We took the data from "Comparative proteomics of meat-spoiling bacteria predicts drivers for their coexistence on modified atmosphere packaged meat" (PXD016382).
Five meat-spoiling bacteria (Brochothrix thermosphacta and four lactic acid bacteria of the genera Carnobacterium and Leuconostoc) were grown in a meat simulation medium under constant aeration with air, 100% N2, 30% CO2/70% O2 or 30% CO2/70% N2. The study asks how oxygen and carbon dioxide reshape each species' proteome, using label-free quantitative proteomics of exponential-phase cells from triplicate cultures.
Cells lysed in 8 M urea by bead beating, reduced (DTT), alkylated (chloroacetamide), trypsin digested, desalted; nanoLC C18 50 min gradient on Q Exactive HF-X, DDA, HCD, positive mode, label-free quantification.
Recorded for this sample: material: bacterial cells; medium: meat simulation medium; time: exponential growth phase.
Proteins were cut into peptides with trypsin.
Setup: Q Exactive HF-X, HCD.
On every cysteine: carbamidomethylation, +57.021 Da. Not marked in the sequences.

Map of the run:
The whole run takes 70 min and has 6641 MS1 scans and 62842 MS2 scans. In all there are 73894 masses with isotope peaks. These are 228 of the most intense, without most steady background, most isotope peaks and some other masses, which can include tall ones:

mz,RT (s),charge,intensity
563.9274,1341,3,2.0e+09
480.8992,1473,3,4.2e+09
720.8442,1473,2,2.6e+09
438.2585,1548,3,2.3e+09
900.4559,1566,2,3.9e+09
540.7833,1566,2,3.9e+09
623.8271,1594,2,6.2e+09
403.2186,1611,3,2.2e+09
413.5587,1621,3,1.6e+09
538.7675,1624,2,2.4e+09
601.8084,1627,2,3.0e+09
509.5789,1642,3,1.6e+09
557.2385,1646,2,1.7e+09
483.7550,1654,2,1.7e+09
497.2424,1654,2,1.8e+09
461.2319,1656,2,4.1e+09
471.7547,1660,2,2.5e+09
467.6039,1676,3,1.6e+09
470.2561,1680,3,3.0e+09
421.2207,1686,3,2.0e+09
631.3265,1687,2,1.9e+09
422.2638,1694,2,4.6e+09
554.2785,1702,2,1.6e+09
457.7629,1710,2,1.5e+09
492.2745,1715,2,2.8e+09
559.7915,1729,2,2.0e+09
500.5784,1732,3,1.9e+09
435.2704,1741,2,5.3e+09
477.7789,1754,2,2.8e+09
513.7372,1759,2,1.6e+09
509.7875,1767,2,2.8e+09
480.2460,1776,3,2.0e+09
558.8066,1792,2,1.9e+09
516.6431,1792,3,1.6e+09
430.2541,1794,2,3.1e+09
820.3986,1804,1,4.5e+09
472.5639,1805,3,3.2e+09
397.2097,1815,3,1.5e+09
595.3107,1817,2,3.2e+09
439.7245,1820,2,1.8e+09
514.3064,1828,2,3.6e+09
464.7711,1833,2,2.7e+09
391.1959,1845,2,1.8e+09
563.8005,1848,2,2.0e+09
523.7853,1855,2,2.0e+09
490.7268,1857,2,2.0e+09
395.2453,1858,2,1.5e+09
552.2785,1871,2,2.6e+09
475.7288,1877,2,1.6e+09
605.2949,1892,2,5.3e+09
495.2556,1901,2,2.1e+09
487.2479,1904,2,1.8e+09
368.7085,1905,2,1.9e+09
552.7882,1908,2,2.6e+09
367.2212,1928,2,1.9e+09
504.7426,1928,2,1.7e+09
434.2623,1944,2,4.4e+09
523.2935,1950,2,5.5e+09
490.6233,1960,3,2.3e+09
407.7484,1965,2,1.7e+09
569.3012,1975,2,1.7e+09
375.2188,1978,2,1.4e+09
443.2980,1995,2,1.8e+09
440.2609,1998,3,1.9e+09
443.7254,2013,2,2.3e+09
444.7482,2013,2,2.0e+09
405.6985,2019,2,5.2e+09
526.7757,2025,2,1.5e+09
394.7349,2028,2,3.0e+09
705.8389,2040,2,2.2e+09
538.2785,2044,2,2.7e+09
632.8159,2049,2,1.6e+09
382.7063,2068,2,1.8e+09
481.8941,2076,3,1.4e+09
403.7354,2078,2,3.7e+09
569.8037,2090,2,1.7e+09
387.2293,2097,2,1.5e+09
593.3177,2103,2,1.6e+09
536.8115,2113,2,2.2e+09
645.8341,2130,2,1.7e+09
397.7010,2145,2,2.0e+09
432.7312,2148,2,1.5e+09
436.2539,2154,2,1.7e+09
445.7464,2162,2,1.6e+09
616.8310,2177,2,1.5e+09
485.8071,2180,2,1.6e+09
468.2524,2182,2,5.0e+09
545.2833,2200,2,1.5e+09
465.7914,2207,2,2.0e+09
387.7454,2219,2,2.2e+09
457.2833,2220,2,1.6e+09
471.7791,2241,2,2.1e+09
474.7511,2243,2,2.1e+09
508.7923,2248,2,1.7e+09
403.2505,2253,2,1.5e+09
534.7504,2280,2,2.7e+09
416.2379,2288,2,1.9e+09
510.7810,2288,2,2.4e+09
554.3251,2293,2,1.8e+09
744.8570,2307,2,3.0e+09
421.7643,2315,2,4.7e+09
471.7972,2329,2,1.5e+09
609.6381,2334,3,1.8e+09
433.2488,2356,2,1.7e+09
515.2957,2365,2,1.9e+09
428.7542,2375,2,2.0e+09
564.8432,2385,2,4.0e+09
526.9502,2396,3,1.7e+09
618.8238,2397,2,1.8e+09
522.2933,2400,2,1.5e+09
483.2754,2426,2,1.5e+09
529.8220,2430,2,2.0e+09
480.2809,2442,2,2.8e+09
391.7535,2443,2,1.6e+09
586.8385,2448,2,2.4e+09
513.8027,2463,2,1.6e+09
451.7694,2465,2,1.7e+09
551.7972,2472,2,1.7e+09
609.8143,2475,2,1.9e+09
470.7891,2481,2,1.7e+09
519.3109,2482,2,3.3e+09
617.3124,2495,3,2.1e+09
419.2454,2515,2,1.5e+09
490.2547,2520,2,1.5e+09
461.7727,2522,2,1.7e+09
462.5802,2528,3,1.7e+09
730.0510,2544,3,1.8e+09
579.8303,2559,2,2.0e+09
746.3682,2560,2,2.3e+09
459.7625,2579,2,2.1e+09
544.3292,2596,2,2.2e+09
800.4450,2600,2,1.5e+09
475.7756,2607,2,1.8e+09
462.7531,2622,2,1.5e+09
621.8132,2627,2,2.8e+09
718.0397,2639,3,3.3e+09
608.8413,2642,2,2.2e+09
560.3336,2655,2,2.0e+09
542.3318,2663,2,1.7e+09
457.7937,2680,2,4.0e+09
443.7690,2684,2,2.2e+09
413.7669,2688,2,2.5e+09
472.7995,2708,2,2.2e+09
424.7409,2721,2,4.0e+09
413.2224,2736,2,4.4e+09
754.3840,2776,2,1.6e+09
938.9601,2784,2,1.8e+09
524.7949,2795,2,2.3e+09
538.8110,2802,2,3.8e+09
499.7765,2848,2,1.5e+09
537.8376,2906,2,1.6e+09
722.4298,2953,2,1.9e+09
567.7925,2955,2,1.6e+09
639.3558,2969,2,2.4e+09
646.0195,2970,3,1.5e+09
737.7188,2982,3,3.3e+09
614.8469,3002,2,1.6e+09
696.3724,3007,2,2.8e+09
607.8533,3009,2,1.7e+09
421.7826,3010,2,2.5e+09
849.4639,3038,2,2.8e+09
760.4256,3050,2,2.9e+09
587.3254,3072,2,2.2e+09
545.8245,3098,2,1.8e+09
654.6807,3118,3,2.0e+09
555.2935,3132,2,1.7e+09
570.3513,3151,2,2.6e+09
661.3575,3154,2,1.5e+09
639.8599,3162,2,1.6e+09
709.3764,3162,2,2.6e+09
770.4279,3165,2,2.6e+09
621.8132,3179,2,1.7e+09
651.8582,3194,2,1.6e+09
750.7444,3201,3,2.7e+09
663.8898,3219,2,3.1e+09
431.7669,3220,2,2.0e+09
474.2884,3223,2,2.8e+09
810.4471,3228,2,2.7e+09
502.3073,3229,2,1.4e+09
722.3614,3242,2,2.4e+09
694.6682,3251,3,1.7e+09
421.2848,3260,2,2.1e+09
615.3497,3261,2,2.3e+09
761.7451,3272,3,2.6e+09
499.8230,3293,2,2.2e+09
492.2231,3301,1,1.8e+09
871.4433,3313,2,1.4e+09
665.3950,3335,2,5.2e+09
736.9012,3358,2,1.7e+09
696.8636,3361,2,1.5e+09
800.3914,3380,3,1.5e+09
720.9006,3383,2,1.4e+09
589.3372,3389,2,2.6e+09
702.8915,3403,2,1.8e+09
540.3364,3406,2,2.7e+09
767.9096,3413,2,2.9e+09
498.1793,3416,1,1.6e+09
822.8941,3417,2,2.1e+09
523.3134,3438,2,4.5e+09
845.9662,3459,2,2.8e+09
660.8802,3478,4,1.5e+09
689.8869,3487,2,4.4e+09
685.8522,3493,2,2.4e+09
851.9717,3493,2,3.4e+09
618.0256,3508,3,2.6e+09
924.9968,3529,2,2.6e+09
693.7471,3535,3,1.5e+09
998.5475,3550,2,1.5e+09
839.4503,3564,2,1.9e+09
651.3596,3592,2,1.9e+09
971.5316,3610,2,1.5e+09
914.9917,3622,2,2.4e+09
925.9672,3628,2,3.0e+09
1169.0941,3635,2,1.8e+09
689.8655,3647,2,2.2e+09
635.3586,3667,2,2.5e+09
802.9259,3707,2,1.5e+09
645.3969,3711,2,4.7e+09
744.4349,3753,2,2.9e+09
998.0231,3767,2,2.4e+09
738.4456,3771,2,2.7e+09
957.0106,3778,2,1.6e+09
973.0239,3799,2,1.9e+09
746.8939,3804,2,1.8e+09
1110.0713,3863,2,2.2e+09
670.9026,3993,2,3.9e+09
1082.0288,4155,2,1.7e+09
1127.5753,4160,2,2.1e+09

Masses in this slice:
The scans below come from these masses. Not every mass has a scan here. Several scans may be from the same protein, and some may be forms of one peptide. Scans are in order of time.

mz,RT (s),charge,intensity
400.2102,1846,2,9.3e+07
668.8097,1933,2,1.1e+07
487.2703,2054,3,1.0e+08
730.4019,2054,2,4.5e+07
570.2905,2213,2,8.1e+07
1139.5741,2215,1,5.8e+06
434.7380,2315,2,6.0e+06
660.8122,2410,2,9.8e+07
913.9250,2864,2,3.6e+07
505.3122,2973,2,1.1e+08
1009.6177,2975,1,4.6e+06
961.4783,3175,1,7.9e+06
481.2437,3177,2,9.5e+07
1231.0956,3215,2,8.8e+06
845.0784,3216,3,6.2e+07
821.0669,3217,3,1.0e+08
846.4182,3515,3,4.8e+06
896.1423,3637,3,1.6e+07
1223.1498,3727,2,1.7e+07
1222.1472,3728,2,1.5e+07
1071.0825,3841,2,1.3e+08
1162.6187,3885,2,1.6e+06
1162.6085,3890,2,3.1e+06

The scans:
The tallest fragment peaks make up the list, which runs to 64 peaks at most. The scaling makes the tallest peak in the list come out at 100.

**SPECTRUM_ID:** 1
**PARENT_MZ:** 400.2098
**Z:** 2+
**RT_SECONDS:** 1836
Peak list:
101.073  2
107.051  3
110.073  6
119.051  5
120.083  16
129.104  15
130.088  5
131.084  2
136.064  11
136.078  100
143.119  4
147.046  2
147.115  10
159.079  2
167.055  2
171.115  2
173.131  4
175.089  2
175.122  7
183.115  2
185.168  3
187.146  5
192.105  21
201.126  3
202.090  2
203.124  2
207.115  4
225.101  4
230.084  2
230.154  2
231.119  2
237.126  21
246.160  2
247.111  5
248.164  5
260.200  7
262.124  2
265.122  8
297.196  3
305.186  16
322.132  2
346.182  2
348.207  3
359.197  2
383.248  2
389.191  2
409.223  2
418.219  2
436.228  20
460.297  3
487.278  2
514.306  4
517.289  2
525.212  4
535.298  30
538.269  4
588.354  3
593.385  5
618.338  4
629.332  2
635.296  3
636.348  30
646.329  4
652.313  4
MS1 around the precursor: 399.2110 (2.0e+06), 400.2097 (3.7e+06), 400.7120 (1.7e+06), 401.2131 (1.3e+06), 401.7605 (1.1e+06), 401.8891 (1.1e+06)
Putative IDs:
#1 YTVMGTK: 0.99
From: LTA synthase family protein (RAK27_01145, A0AAW9K4K4)
Fragment assignments: 129.104 y1-H2O, 130.088 y1-NH3, 131.084 internal GT-CO, 136.078 imm. Y, 147.115 y1, 159.079 internal GT, 173.131 internal TV-CO, 183.115 internal TV-H2O, 201.126 internal TV, 203.124 internal VM-CO, 230.154 y2-H2O, 231.119 internal VM, 237.126 a2, 247.111 b2-H2O, 248.164 y2, 265.122 b2, 305.186 y3, 346.182 b3-H2O, 389.191 internal TVMG, 418.219 y4-H2O, 436.228 y4, 517.289 y5-H2O, 535.298 y5, 618.338 y6-H2O, 635.296 b6-H2O, 636.348 y6

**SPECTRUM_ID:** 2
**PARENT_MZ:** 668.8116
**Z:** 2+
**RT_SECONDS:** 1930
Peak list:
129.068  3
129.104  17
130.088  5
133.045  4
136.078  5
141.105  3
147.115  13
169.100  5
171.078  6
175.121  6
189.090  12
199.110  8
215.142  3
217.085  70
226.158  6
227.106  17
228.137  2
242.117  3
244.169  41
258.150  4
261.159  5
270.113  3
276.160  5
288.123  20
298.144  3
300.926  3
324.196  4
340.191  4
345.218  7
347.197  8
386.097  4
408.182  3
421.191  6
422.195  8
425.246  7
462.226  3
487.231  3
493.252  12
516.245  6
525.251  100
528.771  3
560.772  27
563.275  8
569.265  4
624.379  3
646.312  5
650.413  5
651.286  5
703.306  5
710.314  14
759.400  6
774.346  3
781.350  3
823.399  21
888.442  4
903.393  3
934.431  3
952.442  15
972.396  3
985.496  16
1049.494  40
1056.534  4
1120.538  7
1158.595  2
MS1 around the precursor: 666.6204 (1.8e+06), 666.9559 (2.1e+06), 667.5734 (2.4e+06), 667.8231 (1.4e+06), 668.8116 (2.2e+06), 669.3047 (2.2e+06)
Putative IDs:
#1 TDAPELM[Oxidation]TDAEK: 0.99
From: LTA synthase family protein (RAK27_01145, A0AAW9K4K4)
Fragment assignments: 129.104 y1-H2O, 130.088 y1-NH3, 141.105 internal AP-CO, 147.115 y1, 169.100 internal AP, 189.090 a2, 199.110 internal PE-CO, 217.085 b2, 227.106 internal PE, 258.150 y2-H2O, 270.113 b3-H2O, 276.160 y2, 288.123 b3, 298.144 internal APE, 340.191 internal PEL, 347.197 y3, 462.226 y4, 487.231 internal PELM[Oxidation], 493.252 y9-CH4SO++, 516.245 y9-H2O++, 525.251 y9++, 528.771 y10-CH4SO++, 560.772 y10++, 563.275 y5, 646.312 y6-CH4SO, 703.306 internal PELM[Oxidation]TD, 710.314 y6, 759.400 y7-CH4SO, 774.346 b7, 823.399 y7, 888.442 y8-CH4SO, 934.431 y8-H2O, 952.442 y8, 985.496 y9-CH4SO, 1049.494 y9, 1056.534 y10-CH4SO, 1120.538 y10

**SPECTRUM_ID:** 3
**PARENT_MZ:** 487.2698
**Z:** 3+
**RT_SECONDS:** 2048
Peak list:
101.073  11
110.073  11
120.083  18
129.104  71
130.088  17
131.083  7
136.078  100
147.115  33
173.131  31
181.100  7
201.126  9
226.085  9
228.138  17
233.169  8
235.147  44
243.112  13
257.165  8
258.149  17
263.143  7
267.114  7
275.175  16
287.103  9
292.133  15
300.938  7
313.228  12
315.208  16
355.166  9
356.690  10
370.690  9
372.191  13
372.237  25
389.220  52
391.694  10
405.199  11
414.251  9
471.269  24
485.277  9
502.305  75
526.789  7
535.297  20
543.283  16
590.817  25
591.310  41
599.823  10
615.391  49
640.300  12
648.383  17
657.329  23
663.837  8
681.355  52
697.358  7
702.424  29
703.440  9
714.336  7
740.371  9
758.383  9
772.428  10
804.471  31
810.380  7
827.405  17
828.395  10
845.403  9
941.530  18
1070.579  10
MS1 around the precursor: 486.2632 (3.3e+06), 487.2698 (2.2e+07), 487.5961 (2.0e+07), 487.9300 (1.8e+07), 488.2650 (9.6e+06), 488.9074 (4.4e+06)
Putative IDs:
#1 KLGDENTSLINQK: 0.99
From: LTA synthase family protein (RAK27_01145, A0AAW9K4K4)
Fragment assignments: 101.073 imm. Q, 129.104 y1-H2O, 130.088 y1-NH3, 147.115 y1, 257.165 y2-H2O, 258.149 y2-NH3, 263.143 b5-H2O++, 275.175 y2, 370.690 b7-H2O++, 372.191 y3-NH3, 389.220 y3, 485.277 y4-NH3, 502.305 y4, 543.283 b5, 615.391 y5, 640.300 b6-NH3, 657.329 b6, 702.424 y6, 740.371 b7-H2O, 758.383 b7, 827.405 b8-H2O

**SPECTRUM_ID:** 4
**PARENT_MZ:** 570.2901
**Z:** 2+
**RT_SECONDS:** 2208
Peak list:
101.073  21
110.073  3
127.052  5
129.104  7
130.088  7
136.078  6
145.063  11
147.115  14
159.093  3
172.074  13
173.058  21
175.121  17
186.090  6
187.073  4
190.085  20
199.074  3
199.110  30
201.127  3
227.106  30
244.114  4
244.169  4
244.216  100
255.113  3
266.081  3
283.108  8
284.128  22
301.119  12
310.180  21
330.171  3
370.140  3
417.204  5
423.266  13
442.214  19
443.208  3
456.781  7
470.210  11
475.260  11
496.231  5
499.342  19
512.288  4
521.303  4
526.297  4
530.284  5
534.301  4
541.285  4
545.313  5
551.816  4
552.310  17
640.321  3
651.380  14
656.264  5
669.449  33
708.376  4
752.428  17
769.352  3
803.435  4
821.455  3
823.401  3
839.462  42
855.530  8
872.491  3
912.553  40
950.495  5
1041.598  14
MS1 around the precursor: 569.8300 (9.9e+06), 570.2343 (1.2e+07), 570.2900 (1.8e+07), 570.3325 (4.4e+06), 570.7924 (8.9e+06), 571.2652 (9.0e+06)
Putative IDs:
#1 DGQSTVELYK: 0.99
From: LTA synthase family protein (RAK27_01145, A0AAW9K4K4)
Fragment assignments: 101.073 imm. Q, 129.104 y1-H2O, 130.088 y1-NH3, 136.078 imm. Y, 145.063 a2, 147.115 y1, 173.058 b2, 283.108 b3-H2O, 301.119 b3, 310.180 y2, 330.171 internal TVE, 370.140 b4-H2O, 417.204 internal STVE, 423.266 y3, 475.260 y8-H2O++, 534.301 y4-H2O, 552.310 y4, 651.380 y5, 752.428 y6, 821.455 y7-H2O, 839.462 y7, 950.495 y8-NH3

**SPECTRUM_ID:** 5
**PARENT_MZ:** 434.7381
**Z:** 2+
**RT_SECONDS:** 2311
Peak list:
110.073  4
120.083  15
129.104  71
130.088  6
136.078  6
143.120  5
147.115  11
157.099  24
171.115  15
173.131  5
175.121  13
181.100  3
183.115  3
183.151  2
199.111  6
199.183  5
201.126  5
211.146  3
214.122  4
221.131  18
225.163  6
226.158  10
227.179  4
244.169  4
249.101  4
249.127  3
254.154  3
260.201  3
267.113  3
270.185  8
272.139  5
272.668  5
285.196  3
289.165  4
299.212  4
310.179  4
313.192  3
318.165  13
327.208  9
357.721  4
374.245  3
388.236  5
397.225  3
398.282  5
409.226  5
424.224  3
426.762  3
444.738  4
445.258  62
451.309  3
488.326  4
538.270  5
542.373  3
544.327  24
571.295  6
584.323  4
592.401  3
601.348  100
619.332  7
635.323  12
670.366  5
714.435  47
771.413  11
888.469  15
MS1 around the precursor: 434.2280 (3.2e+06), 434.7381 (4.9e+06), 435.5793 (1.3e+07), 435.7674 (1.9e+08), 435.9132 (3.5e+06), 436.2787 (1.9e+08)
Putative IDs:
#1 PTVFNYK: 0.90
From: LTA synthase family protein (RAK27_01145, A0AAW9K4K4)
Fragment assignments: 120.083 imm. F, 129.104 y1-H2O, 130.088 y1-NH3, 136.078 imm. Y, 147.115 y1, 171.115 a2, 181.100 b2-H2O, 199.111 b2, 270.185 a3, 310.179 y2, 424.224 y3, 571.295 y4, 670.366 y5, 771.413 y6

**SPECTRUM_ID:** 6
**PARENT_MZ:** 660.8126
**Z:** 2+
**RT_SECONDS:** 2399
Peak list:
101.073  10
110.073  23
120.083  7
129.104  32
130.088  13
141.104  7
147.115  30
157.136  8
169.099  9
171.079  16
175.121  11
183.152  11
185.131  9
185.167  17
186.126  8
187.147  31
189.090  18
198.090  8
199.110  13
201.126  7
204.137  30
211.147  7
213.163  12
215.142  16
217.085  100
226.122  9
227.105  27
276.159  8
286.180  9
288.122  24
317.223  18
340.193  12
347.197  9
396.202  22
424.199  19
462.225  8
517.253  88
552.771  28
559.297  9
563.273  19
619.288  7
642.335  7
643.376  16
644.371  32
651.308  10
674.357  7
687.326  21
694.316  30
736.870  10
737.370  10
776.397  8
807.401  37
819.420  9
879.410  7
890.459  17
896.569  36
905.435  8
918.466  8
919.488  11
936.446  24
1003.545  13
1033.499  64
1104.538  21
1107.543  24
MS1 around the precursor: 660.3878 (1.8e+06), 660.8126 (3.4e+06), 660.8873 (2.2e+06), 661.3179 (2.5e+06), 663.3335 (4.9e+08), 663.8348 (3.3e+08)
Against scan 2, this peptide measures about 16.00 Da lighter. The peaks in common include that scan's b2, b3, y1, y2, y3, y4 and y5. Shifted by that mass, divided by the ion's charge: that scan's y6 to 694.316, y7 to 807.401, y8 to 936.446, y9 to 1033.499, y9++ to 517.253.
Putative IDs:
#1 TDAPELMTDAEK: 0.99
From: LTA synthase family protein (RAK27_01145, A0AAW9K4K4)
Fragment assignments: 129.104 y1-H2O, 130.088 y1-NH3, 141.104 internal AP-CO, 147.115 y1, 169.099 internal AP, 189.090 a2, 199.110 internal PE-CO, 217.085 b2, 227.105 internal PE, 276.159 y2, 288.122 b3, 340.193 internal PEL, 347.197 y3, 462.225 y4, 517.253 y9++, 552.771 y10++, 563.273 y5, 694.316 y6, 807.401 y7, 936.446 y8, 1033.499 y9, 1104.538 y10

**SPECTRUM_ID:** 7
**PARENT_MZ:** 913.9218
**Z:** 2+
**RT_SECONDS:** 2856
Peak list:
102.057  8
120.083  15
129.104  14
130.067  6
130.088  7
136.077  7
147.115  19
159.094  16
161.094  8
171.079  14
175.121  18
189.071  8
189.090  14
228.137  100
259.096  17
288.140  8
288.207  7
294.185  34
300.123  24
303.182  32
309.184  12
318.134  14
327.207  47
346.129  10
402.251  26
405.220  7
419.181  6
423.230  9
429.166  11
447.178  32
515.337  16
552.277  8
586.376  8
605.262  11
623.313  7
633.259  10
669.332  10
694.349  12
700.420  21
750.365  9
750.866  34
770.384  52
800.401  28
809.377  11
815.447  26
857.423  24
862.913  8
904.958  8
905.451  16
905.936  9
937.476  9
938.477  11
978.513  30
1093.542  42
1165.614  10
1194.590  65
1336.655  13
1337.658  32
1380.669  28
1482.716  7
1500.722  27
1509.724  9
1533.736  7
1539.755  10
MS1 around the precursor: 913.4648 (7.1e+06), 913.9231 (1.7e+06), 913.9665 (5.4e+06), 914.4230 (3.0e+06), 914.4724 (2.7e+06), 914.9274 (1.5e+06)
Putative IDs:
#1 TSEEWTDYDNALVQR: 0.99
From: LTA synthase family protein (RAK27_01145, A0AAW9K4K4)
Fragment assignments: 102.057 imm. E, 136.077 imm. Y, 159.094 imm. W, 161.094 a2, 171.079 b2-H2O, 175.121 y1, 189.090 b2, 259.096 internal EE, 288.140 internal WT, 300.123 b3-H2O, 303.182 y2, 318.134 b3, 346.129 internal SEE, 402.251 y3, 419.181 a4, 429.166 b4-H2O, 447.178 b4, 515.337 y4, 586.376 y5, 605.262 a5, 633.259 b5, 700.420 y6, 815.447 y7, 978.513 y8, 1093.542 y9, 1194.590 y10, 1380.669 y11, 1509.724 y12
Likely co-fragmented peptide: INVYGDNLKDAAEEFK, 2+, precursor 913.47. Ions: 147.115 y1, 228.137 b2, 294.185 y2, 327.207 b3, 423.230 y3, 552.277 y4, 623.313 y5, 694.349 y6, 809.377 y7, 937.476 y8, 1336.655 y12

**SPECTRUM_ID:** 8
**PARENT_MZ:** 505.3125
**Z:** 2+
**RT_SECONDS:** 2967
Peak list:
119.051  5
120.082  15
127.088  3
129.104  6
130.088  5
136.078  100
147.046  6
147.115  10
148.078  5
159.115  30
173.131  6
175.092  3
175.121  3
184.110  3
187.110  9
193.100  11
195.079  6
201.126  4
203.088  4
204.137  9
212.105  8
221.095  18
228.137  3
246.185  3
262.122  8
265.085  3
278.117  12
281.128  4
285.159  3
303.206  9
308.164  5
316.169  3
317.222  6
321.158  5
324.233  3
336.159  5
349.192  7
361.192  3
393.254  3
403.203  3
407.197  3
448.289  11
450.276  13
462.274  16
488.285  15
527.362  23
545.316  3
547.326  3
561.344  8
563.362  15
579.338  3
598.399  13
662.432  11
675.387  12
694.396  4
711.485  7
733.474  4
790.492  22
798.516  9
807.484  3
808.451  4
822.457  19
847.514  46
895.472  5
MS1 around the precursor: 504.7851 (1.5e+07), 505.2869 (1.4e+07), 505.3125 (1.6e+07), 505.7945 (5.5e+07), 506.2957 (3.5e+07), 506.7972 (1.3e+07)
Putative IDs:
#1 NPSLAPLLGK: 0.99
From: LTA synthase family protein (RAK27_01145, A0AAW9K4K4)
Fragment assignments: 129.104 y1-H2O, 130.088 y1-NH3, 147.115 y1, 184.110 a2, 187.110 y2-NH3, 195.079 b2-NH3, 204.137 y2, 212.105 b2, 281.128 b3-H2O, 317.222 y3, 324.233 internal PLL, 448.289 y9++, 527.362 y5, 598.399 y6, 675.387 b7-H2O, 711.485 y7, 798.516 y8

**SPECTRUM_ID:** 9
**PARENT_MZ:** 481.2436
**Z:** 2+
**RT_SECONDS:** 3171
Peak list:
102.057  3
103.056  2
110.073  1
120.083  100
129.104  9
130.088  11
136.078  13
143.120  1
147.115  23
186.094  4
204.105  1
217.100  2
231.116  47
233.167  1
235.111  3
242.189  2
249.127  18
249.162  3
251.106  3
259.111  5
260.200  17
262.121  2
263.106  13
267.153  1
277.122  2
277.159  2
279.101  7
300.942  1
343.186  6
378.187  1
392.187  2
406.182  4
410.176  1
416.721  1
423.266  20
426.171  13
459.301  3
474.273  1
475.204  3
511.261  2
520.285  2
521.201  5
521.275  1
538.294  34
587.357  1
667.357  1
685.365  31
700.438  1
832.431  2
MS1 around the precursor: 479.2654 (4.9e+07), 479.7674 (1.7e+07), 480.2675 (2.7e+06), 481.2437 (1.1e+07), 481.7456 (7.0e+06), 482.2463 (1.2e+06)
Putative IDs:
#1 EFFDYLK: 0.99
From: LTA synthase family protein (RAK27_01145, A0AAW9K4K4)
Fragment assignments: 102.057 a1, 120.083 imm. F, 129.104 y1-H2O, 130.088 y1-NH3, 136.078 imm. Y, 147.115 y1, 235.111 internal FD-CO, 242.189 y2-H2O, 249.127 a2, 249.162 internal YL-CO, 251.106 internal DY-CO, 259.111 b2-H2O, 260.200 y2, 263.106 internal FD, 277.122 b2, 277.159 internal YL, 279.101 internal DY, 343.186 y5++, 392.187 internal DYL, 406.182 b3-H2O, 410.176 internal FFD, 416.721 y6++, 423.266 y3, 426.171 internal FDY, 520.285 y4-H2O, 538.294 y4, 667.357 y5-H2O, 685.365 y5, 832.431 y6

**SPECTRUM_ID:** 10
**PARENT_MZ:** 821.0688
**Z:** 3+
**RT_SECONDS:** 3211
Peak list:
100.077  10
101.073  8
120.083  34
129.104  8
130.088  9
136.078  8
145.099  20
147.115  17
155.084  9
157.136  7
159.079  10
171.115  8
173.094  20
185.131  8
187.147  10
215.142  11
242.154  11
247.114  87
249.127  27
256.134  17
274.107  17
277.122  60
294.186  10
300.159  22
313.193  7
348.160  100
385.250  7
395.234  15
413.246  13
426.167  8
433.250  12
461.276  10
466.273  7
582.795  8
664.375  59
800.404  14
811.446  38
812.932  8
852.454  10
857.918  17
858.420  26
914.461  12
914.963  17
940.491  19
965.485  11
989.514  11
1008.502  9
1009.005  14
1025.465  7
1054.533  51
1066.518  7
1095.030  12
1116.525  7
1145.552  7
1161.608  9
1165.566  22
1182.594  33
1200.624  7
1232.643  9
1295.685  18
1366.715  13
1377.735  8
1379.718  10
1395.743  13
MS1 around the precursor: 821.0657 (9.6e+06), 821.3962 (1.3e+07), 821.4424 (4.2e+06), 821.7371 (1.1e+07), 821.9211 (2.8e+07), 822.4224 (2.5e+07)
Putative IDs:
#1 ATTGDSTIDGYFATAHYLDQSVK: 0.99
From: LTA synthase family protein (RAK27_01145, A0AAW9K4K4)
Fragment assignments: 101.073 imm. Q, 120.083 imm. F, 129.104 y1-H2O, 130.088 y1-NH3, 136.078 imm. Y, 145.099 a2, 147.115 y1, 155.084 b2-H2O, 173.094 b2, 256.134 b3-H2O, 274.107 internal TGD, 461.276 y4, 800.404 y14++, 852.454 y7, 857.918 y15++, 858.420 y15++ M+1, 914.461 y16++, 914.963 y16++ M+1, 989.514 y8, 1008.502 y18++, 1009.005 y18++ M+1, 1161.608 y10, 1232.643 y11, 1379.718 y12
Likely co-fragmented peptide: FEALQNEFPTATFK, 2+, precursor 821.92. Ions: 277.122 b2, 294.186 y2, 348.160 b3, 395.234 y3, 466.273 y4, 664.375 y6, 811.446 y7, 940.491 y8, 1054.533 y9, 1182.594 y10, 1295.685 y11, 1366.715 y12

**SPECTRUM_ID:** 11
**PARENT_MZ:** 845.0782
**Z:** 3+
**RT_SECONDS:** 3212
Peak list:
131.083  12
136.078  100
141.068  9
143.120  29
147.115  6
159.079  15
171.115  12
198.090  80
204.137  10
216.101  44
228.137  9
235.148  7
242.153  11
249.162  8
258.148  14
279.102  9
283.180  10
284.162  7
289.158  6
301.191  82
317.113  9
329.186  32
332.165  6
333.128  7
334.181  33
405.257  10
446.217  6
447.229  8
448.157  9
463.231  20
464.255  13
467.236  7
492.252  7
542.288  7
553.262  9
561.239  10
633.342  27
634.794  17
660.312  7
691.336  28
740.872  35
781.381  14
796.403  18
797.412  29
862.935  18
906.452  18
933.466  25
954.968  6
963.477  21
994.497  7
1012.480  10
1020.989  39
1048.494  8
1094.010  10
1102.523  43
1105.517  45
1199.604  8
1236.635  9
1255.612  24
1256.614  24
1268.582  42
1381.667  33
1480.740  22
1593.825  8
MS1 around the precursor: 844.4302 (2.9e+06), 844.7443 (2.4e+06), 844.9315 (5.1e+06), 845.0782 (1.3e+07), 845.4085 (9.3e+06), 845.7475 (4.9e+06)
Putative IDs:
#1 ASGLYDNSMIVLYGDHYGISNSR picked at isotope +1: 0.99
From: LTA synthase family protein (RAK27_01145, A0AAW9K4K4)
Fragment assignments: 131.083 a2, 136.078 imm. Y, 141.068 b2-H2O, 143.120 internal GL-CO, 159.079 b2, 171.115 internal GL, 198.090 b3-H2O, 216.101 b3, 258.148 internal SGL, 279.102 internal YD, 301.191 a4, 317.113 internal DNS, 329.186 b4, 332.165 internal SMI, 333.128 internal NSM, 334.181 internal GLY, 448.157 internal DNSM, 463.231 y4, 464.255 a5, 467.236 y8++, 492.252 b5, 553.262 y10++, 633.342 y6, 634.794 y11++, 691.336 y12++, 740.872 y13++, 796.403 y7, 797.412 y14++, 862.935 y15++, 906.452 y16++, 933.466 y8, 954.968 y17-NH3++, 963.477 y17++, 1012.480 y18-NH3++, 1020.989 y18++, 1048.494 y9, 1094.010 y19-NH3++, 1102.523 y19++, 1105.517 y10, 1268.582 y11, 1381.667 y12, 1480.740 y13, 1593.825 y14

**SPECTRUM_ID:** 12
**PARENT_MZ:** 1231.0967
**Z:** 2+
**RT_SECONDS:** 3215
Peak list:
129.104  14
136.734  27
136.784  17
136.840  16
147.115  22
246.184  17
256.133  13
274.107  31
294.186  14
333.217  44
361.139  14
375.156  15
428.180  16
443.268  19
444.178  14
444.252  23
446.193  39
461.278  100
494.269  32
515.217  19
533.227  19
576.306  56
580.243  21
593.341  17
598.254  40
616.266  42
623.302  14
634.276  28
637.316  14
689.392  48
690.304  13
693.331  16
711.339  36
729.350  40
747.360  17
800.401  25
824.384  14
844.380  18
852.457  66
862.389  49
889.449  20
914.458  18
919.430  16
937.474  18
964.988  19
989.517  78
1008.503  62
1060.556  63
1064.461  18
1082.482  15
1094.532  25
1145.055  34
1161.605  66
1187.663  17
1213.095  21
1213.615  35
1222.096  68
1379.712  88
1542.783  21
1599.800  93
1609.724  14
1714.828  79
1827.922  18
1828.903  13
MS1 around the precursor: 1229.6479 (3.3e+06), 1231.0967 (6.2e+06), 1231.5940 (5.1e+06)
The same neutral mass as scan 10, in a different charge state and at about the same time. The peaks in common include scan 10's y4, y7, y8, y10, y12, y14++, y16++ and y18++.
Putative IDs:
#1 ATTGDSTIDGYFATAHYLDQSVK: 0.99
From: LTA synthase family protein (RAK27_01145, A0AAW9K4K4)
Fragment assignments: 129.104 y1-H2O, 147.115 y1, 246.184 y2, 256.133 b3-H2O, 274.107 internal TGD, 333.217 y3, 361.139 internal TGDS, 375.156 internal TTGD, 428.180 b5-H2O, 443.268 y4-H2O, 444.252 y4-NH3, 446.193 b5, 461.278 y4, 515.217 b6-H2O, 533.227 b6, 576.306 y5, 616.266 b7-H2O, 634.276 b7, 689.392 y6, 729.350 b8-H2O, 747.360 b8, 800.401 y14++, 844.380 b9-H2O, 852.457 y7, 862.389 b9, 914.458 y16++, 964.988 y17++, 989.517 y8, 1008.503 y18++, 1060.556 y9, 1064.461 b11-H2O, 1082.482 b11, 1094.532 y20++, 1145.055 y21++, 1161.605 y10, 1222.096 precursor-H2O++, 1379.712 y12, 1542.783 y13, 1599.800 y14, 1609.724 b16, 1714.828 y15, 1827.922 y16

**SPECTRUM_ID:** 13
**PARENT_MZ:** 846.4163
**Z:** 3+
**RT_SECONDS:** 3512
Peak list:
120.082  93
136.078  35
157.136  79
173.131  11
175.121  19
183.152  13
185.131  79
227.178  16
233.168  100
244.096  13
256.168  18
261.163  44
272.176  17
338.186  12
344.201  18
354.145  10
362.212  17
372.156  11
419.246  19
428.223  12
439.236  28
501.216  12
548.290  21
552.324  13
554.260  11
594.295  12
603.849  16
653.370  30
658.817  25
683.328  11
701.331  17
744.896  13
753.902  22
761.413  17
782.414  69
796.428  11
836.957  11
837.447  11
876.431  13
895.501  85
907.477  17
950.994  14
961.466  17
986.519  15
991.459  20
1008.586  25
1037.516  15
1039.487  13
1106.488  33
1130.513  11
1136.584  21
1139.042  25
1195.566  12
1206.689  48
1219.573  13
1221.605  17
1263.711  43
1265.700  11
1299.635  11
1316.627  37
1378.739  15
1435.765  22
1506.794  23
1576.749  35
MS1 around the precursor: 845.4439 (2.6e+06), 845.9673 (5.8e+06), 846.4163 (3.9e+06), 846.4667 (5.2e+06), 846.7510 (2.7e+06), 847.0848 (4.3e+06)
Putative IDs:
#1 FLTVTN[Deamidated]HFPYPLDDDNVEFPR: 0.90
From: LTA synthase family protein (RAK27_01145, A0AAW9K4K4)
Fragment assignments: 120.082 imm. F, 136.078 imm. Y, 175.121 y1, 233.168 a2, 261.163 b2, 272.176 y2, 344.201 b3-H2O, 354.145 internal TN[Deamidated]H, 362.212 b3, 419.246 y3, 501.216 internal TN[Deamidated]HF, 548.290 y4, 658.817 y11++, 876.431 y7, 991.459 y8, 1106.488 y9, 1139.042 y19++, 1219.573 y10, 1221.605 b10, 1316.627 y11, 1576.749 y13

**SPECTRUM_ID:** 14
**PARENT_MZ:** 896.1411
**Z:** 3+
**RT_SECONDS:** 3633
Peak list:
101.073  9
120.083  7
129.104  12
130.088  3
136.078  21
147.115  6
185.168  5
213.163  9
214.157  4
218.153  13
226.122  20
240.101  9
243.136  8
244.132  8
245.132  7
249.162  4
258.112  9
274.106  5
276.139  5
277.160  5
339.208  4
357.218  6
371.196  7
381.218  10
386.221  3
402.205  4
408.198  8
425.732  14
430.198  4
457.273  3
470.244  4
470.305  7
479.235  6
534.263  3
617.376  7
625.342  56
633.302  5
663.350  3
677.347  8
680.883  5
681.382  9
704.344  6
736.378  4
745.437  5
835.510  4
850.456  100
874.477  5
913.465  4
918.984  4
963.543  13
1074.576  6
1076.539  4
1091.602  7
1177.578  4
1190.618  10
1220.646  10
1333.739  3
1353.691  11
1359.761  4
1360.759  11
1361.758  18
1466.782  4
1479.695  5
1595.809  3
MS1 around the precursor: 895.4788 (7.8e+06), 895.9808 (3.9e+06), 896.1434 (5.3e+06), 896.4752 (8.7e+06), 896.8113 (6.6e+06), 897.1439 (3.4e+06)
Putative IDs:
#1 DKLLFQESTQYLEQLPQPFYAK: 0.99
From: LTA synthase family protein (RAK27_01145, A0AAW9K4K4)
Fragment assignments: 101.073 imm. Q, 120.083 imm. F, 129.104 y1-H2O, 130.088 y1-NH3, 136.078 imm. Y, 147.115 y1, 218.153 y2, 226.122 b2-H2O, 240.101 internal QE-H2O, 243.136 internal LE, 244.132 b2, 245.132 internal PF, 249.162 internal YL-CO, 258.112 internal QE, 276.139 internal FQ, 277.160 internal YL, 339.208 b3-H2O, 357.218 b3, 371.196 internal LEQ, 381.218 y3, 408.198 internal PFY, 425.732 y7++, 470.244 internal PQPF, 470.305 b4, 479.235 internal PFYA, 534.263 internal QYLE, 617.376 b5, 625.342 y5, 677.347 b11++, 704.344 internal PQPFYA, 736.378 y6-NH3, 745.437 b6, 850.456 y7, 874.477 b7, 918.984 b15++, 963.543 y8, 1074.576 y9-NH3, 1091.602 y9, 1190.618 b10, 1220.646 y10, 1333.739 y11, 1353.691 b11, 1466.782 b12, 1595.809 b13

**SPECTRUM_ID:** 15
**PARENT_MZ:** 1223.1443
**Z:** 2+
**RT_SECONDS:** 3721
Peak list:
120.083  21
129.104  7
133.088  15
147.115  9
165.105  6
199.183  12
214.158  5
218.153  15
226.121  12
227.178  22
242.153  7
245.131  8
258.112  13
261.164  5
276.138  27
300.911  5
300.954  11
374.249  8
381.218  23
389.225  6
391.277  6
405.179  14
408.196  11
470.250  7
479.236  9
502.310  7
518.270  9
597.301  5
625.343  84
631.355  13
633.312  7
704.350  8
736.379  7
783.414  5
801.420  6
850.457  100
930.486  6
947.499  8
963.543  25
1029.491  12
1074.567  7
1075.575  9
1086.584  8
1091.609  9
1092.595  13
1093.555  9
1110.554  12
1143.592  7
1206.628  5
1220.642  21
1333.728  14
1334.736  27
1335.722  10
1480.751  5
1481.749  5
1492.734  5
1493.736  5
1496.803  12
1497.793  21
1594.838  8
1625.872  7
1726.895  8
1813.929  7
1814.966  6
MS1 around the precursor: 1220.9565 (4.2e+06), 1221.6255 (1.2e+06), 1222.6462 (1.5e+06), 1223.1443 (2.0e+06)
Putative IDs:
#1 LLFQESTQ[Deamidated]YLEQLPQPFYAK picked at isotope +1: 0.45
#2 LLFQESTQYLEQLPQPFYAK picked at isotope +2: 0.30
#3 LLFQESTQYLEQ[Deamidated]LPQPFYAK picked at isotope +1: 0.15
The 1 Da shift has two readings: isotope or deamidation.
From: LTA synthase family protein (RAK27_01145, A0AAW9K4K4)
Fragment assignments, assuming the first: 120.083 imm. F, 129.104 y1-H2O, 147.115 y1, 199.183 a2, 214.158 internal QL-CO, 218.153 y2, 226.121 internal PQ, 227.178 b2, 242.153 internal QL, 245.131 internal PF, 258.112 internal QE, 261.164 internal LF, 276.138 internal FQ, 374.249 b3, 381.218 y3, 389.225 internal LFQ, 405.179 internal FQE, 408.196 internal PFY, 470.250 internal PQPF, 479.236 internal PFYA, 502.310 b4, 518.270 internal LFQE, 625.343 y5, 631.355 b5, 633.312 internal PQPFY, 704.350 internal PQPFYA, 736.379 y6-NH3, 801.420 b7-H2O, 850.457 y7, 963.543 y8, 1074.567 y9-NH3, 1075.575 y9-NH3 M+1, 1091.609 y9, 1206.628 b10-H2O, 1220.642 y10, 1333.728 y11, 1334.736 y11 M+1, 1481.749 b12, 1496.803 y12, 1594.838 b13, 1726.895 y14, 1813.929 y15

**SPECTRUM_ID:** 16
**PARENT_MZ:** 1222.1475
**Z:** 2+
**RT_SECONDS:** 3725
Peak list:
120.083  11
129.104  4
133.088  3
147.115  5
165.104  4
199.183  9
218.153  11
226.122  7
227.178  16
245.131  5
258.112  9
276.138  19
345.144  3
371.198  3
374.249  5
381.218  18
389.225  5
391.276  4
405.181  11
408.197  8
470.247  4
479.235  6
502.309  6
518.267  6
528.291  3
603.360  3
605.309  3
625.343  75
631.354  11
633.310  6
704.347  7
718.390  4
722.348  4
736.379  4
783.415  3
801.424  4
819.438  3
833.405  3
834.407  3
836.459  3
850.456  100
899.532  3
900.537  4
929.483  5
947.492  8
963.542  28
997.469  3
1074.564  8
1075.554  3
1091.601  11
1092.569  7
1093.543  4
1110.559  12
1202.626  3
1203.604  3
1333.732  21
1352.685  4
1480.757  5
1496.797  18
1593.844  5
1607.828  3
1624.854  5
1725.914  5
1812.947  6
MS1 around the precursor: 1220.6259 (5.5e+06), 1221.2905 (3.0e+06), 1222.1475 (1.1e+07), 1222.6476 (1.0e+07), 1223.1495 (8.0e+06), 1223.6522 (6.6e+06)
Compared with scan 14, the neutral mass is about 243.12 Da lighter. The peaks in common include scan 14's y1, y2, y3, y5, y7, y8, y9 and y11. Moved by the same mass: scan 14's b4 to 227.178 (b2 here), b5 to 374.249 (b3 here), b6 to 502.309 (b4 here), b7 to 631.354 (b5 here), b10 to 947.492 (b8 here).
Putative IDs:
#1 LLFQESTQYLEQLPQPFYAK: 0.99
From: LTA synthase family protein (RAK27_01145, A0AAW9K4K4)
Fragment assignments: 120.083 imm. F, 129.104 y1-H2O, 147.115 y1, 199.183 a2, 218.153 y2, 226.122 internal PQ, 227.178 b2, 245.131 internal PF, 258.112 internal QE, 276.138 internal FQ, 345.144 internal QES, 371.198 internal LEQ, 374.249 b3, 381.218 y3, 389.225 internal LFQ, 405.181 internal FQE, 408.197 internal PFY, 470.247 internal PQPF, 479.235 internal PFYA, 502.309 b4, 518.267 internal LFQE, 528.291 y4, 603.360 a5, 625.343 y5, 631.354 b5, 633.310 internal PQPFY, 704.347 internal PQPFYA, 718.390 b6, 736.379 y6-NH3, 801.424 b7-H2O, 819.438 b7, 850.456 y7, 929.483 b8-H2O, 947.492 b8, 963.542 y8, 1091.601 y9, 1093.543 b9-NH3, 1110.559 b9, 1202.626 y10-H2O, 1333.732 y11, 1352.685 b11, 1480.757 b12, 1496.797 y12, 1593.844 b13, 1607.828 y13-NH3, 1624.854 y13, 1725.914 y14, 1812.947 y15

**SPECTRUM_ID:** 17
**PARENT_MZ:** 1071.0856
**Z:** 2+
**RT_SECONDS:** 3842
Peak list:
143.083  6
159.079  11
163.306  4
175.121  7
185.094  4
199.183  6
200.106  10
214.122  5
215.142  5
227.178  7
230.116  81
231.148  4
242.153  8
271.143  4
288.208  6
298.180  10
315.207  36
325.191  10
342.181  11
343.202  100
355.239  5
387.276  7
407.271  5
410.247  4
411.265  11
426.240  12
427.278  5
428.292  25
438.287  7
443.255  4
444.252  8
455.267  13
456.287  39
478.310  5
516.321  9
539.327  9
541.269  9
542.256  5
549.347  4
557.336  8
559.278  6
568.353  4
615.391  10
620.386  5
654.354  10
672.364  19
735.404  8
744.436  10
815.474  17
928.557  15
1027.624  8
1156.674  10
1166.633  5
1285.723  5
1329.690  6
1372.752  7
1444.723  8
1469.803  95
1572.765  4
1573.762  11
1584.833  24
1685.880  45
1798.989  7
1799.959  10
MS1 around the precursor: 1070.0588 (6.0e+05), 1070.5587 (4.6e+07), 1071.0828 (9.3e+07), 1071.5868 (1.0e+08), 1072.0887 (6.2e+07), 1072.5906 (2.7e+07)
Putative IDs:
#1 TGALITDPSEEVLAEVEVLR: 0.99
From: LTA synthase family protein (RAK27_01145, A0AAW9K4K4)
Fragment assignments: 159.079 b2, 175.121 y1, 185.094 internal PS, 199.183 internal LI-CO, 215.142 internal IT, 227.178 internal LI, 230.116 b3, 242.153 internal GAL, 288.208 y2, 315.207 a4, 325.191 b4-H2O, 343.202 b4, 355.239 internal GALI, 387.276 y3, 428.292 a5, 443.255 internal LITD, 456.287 b5, 516.321 y4, 539.327 b6-H2O, 542.256 internal PSEEV, 557.336 b6, 615.391 y5, 654.354 b7-H2O, 672.364 b7, 735.404 y13++, 744.436 y6, 815.474 y7, 928.557 y8, 1027.624 y9, 1156.674 y10, 1285.723 y11, 1372.752 y12, 1469.803 y13, 1584.833 y14, 1685.880 y15
Likely co-fragmented peptide: AAAQLLEDYDTTDIAAAFLK, 2+, precursor 1070.56. Ions: 143.083 b2, 214.122 b3, 342.181 b4, 407.271 y3, 455.267 b5, 478.310 y4, 549.347 y5, 568.353 b6, 620.386 y6, 1572.765 y14

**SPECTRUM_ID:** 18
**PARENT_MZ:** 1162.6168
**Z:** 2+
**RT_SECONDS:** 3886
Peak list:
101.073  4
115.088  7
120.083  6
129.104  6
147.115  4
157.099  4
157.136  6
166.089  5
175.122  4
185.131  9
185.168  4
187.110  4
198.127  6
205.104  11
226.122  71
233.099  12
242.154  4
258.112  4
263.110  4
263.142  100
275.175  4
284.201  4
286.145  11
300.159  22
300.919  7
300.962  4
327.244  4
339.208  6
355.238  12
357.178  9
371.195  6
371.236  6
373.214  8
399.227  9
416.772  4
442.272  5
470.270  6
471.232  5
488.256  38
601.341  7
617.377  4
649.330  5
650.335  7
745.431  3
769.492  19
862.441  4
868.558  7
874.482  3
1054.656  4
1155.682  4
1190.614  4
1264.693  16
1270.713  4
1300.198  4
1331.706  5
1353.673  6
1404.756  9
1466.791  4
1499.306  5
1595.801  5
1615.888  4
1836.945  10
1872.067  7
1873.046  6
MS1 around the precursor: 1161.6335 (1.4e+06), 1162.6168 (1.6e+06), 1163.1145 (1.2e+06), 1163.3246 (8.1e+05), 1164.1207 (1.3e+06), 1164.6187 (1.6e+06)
Relative to scan 14, this peptide measures about 362.18 Da lighter. Recurring here: scan 14's b5, b6, b7, b10, b11, b12 and b13.
Putative IDs:
#1 DKLLFQESTQYLEQLPQPF: 0.99
From: LTA synthase family protein (RAK27_01145, A0AAW9K4K4)
Fragment assignments: 101.073 imm. Q, 120.083 imm. F, 166.089 y1, 226.122 b2-H2O, 242.154 internal QL, 258.112 internal QE, 263.142 y2, 339.208 b3-H2O, 371.195 internal LEQ, 471.232 y4-NH3, 488.256 y4, 601.341 y5, 617.377 b5, 745.431 b6, 862.441 b14++, 874.482 b7, 1190.614 b10, 1353.673 b11, 1466.791 b12, 1595.801 b13, 1836.945 b15

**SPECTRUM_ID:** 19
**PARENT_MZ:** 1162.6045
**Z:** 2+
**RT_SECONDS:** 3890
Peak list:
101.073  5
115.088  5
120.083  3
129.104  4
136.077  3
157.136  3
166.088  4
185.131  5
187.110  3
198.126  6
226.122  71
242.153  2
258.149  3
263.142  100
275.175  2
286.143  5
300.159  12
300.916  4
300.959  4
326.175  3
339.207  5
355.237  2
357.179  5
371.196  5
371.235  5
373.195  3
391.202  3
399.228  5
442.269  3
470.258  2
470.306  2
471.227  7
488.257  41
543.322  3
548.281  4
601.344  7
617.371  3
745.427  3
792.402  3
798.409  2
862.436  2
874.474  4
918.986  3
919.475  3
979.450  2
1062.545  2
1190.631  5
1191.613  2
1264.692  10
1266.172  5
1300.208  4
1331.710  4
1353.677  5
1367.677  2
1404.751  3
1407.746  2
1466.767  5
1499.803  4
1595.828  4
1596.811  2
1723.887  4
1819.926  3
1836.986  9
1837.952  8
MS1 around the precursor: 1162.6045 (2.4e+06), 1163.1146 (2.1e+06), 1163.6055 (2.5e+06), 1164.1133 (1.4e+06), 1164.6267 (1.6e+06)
The same precursor as scan 18 and at about the same time. Recurring here: scan 18's b11, b12, b13, b14++, y1, y2, y4 and y5.
Putative IDs:
#1 DKLLFQESTQYLEQLPQPF: 0.99
From: LTA synthase family protein (RAK27_01145, A0AAW9K4K4)
Fragment assignments: 101.073 imm. Q, 120.083 imm. F, 136.077 imm. Y, 166.088 y1, 226.122 b2-H2O, 242.153 internal QL, 263.142 y2, 339.207 b3-H2O, 371.196 internal LEQ, 391.202 y3, 470.306 b4, 471.227 y4-NH3, 488.257 y4, 601.344 y5, 617.371 b5, 745.427 b6, 798.409 b13++, 862.436 b14++, 874.474 b7, 918.986 b15++, 1062.545 b9, 1190.631 b10, 1353.677 b11, 1466.767 b12, 1595.828 b13, 1723.887 b14, 1819.926 b15-NH3, 1836.986 b15

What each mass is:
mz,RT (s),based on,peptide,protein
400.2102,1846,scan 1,YTVMGTK,LTA synthase family protein (A0AAW9K4K4)
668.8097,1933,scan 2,TDAPELM[Oxidation]TDAEK,LTA synthase family protein (A0AAW9K4K4)
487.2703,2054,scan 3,KLGDENTSLINQK,LTA synthase family protein (A0AAW9K4K4)
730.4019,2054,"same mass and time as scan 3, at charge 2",KLGDENTSLINQK,LTA synthase family protein (A0AAW9K4K4)
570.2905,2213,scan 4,DGQSTVELYK,LTA synthase family protein (A0AAW9K4K4)
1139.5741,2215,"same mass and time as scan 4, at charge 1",DGQSTVELYK,LTA synthase family protein (A0AAW9K4K4)
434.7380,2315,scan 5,PTVFNYK,LTA synthase family protein (A0AAW9K4K4)
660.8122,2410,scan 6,TDAPELMTDAEK,LTA synthase family protein (A0AAW9K4K4)
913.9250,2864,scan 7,TSEEWTDYDNALVQR,LTA synthase family protein (A0AAW9K4K4)
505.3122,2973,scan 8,NPSLAPLLGK,LTA synthase family protein (A0AAW9K4K4)
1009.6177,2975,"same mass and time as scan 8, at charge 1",NPSLAPLLGK,LTA synthase family protein (A0AAW9K4K4)
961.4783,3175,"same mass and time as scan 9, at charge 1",EFFDYLK,LTA synthase family protein (A0AAW9K4K4)
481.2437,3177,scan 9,EFFDYLK,LTA synthase family protein (A0AAW9K4K4)
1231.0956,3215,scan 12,ATTGDSTIDGYFATAHYLDQSVK,LTA synthase family protein (A0AAW9K4K4)
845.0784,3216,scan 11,ASGLYDNSMIVLYGDHYGISNSR picked at isotope +1,LTA synthase family protein (A0AAW9K4K4)
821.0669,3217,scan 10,ATTGDSTIDGYFATAHYLDQSVK,LTA synthase family protein (A0AAW9K4K4)
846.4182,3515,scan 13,FLTVTN[Deamidated]HFPYPLDDDNVEFPR,LTA synthase family protein (A0AAW9K4K4)
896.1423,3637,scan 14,DKLLFQESTQYLEQLPQPFYAK,LTA synthase family protein (A0AAW9K4K4)
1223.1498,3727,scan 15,LLFQESTQ[Deamidated]YLEQLPQPFYAK picked at isotope +1 (uncertain),LTA synthase family protein (A0AAW9K4K4)
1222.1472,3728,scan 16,LLFQESTQYLEQLPQPFYAK,LTA synthase family protein (A0AAW9K4K4)
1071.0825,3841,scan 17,TGALITDPSEEVLAEVEVLR,LTA synthase family protein (A0AAW9K4K4)
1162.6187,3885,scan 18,DKLLFQESTQYLEQLPQPF,LTA synthase family protein (A0AAW9K4K4)
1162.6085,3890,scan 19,DKLLFQESTQYLEQLPQPF,LTA synthase family protein (A0AAW9K4K4)

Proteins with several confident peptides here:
- Scans 1, 2, 3, 4, 5, 6, 7, 8, 9, 10, 11, 12, 13, 14, 15, 16, 17, 18 and 19: 15 peptides of LTA synthase family protein (RAK27_01145, A0AAW9K4K4). These scans cover residues 399-519, 590-596, 602-621, 653-659 and 671-705 of its 724 residues.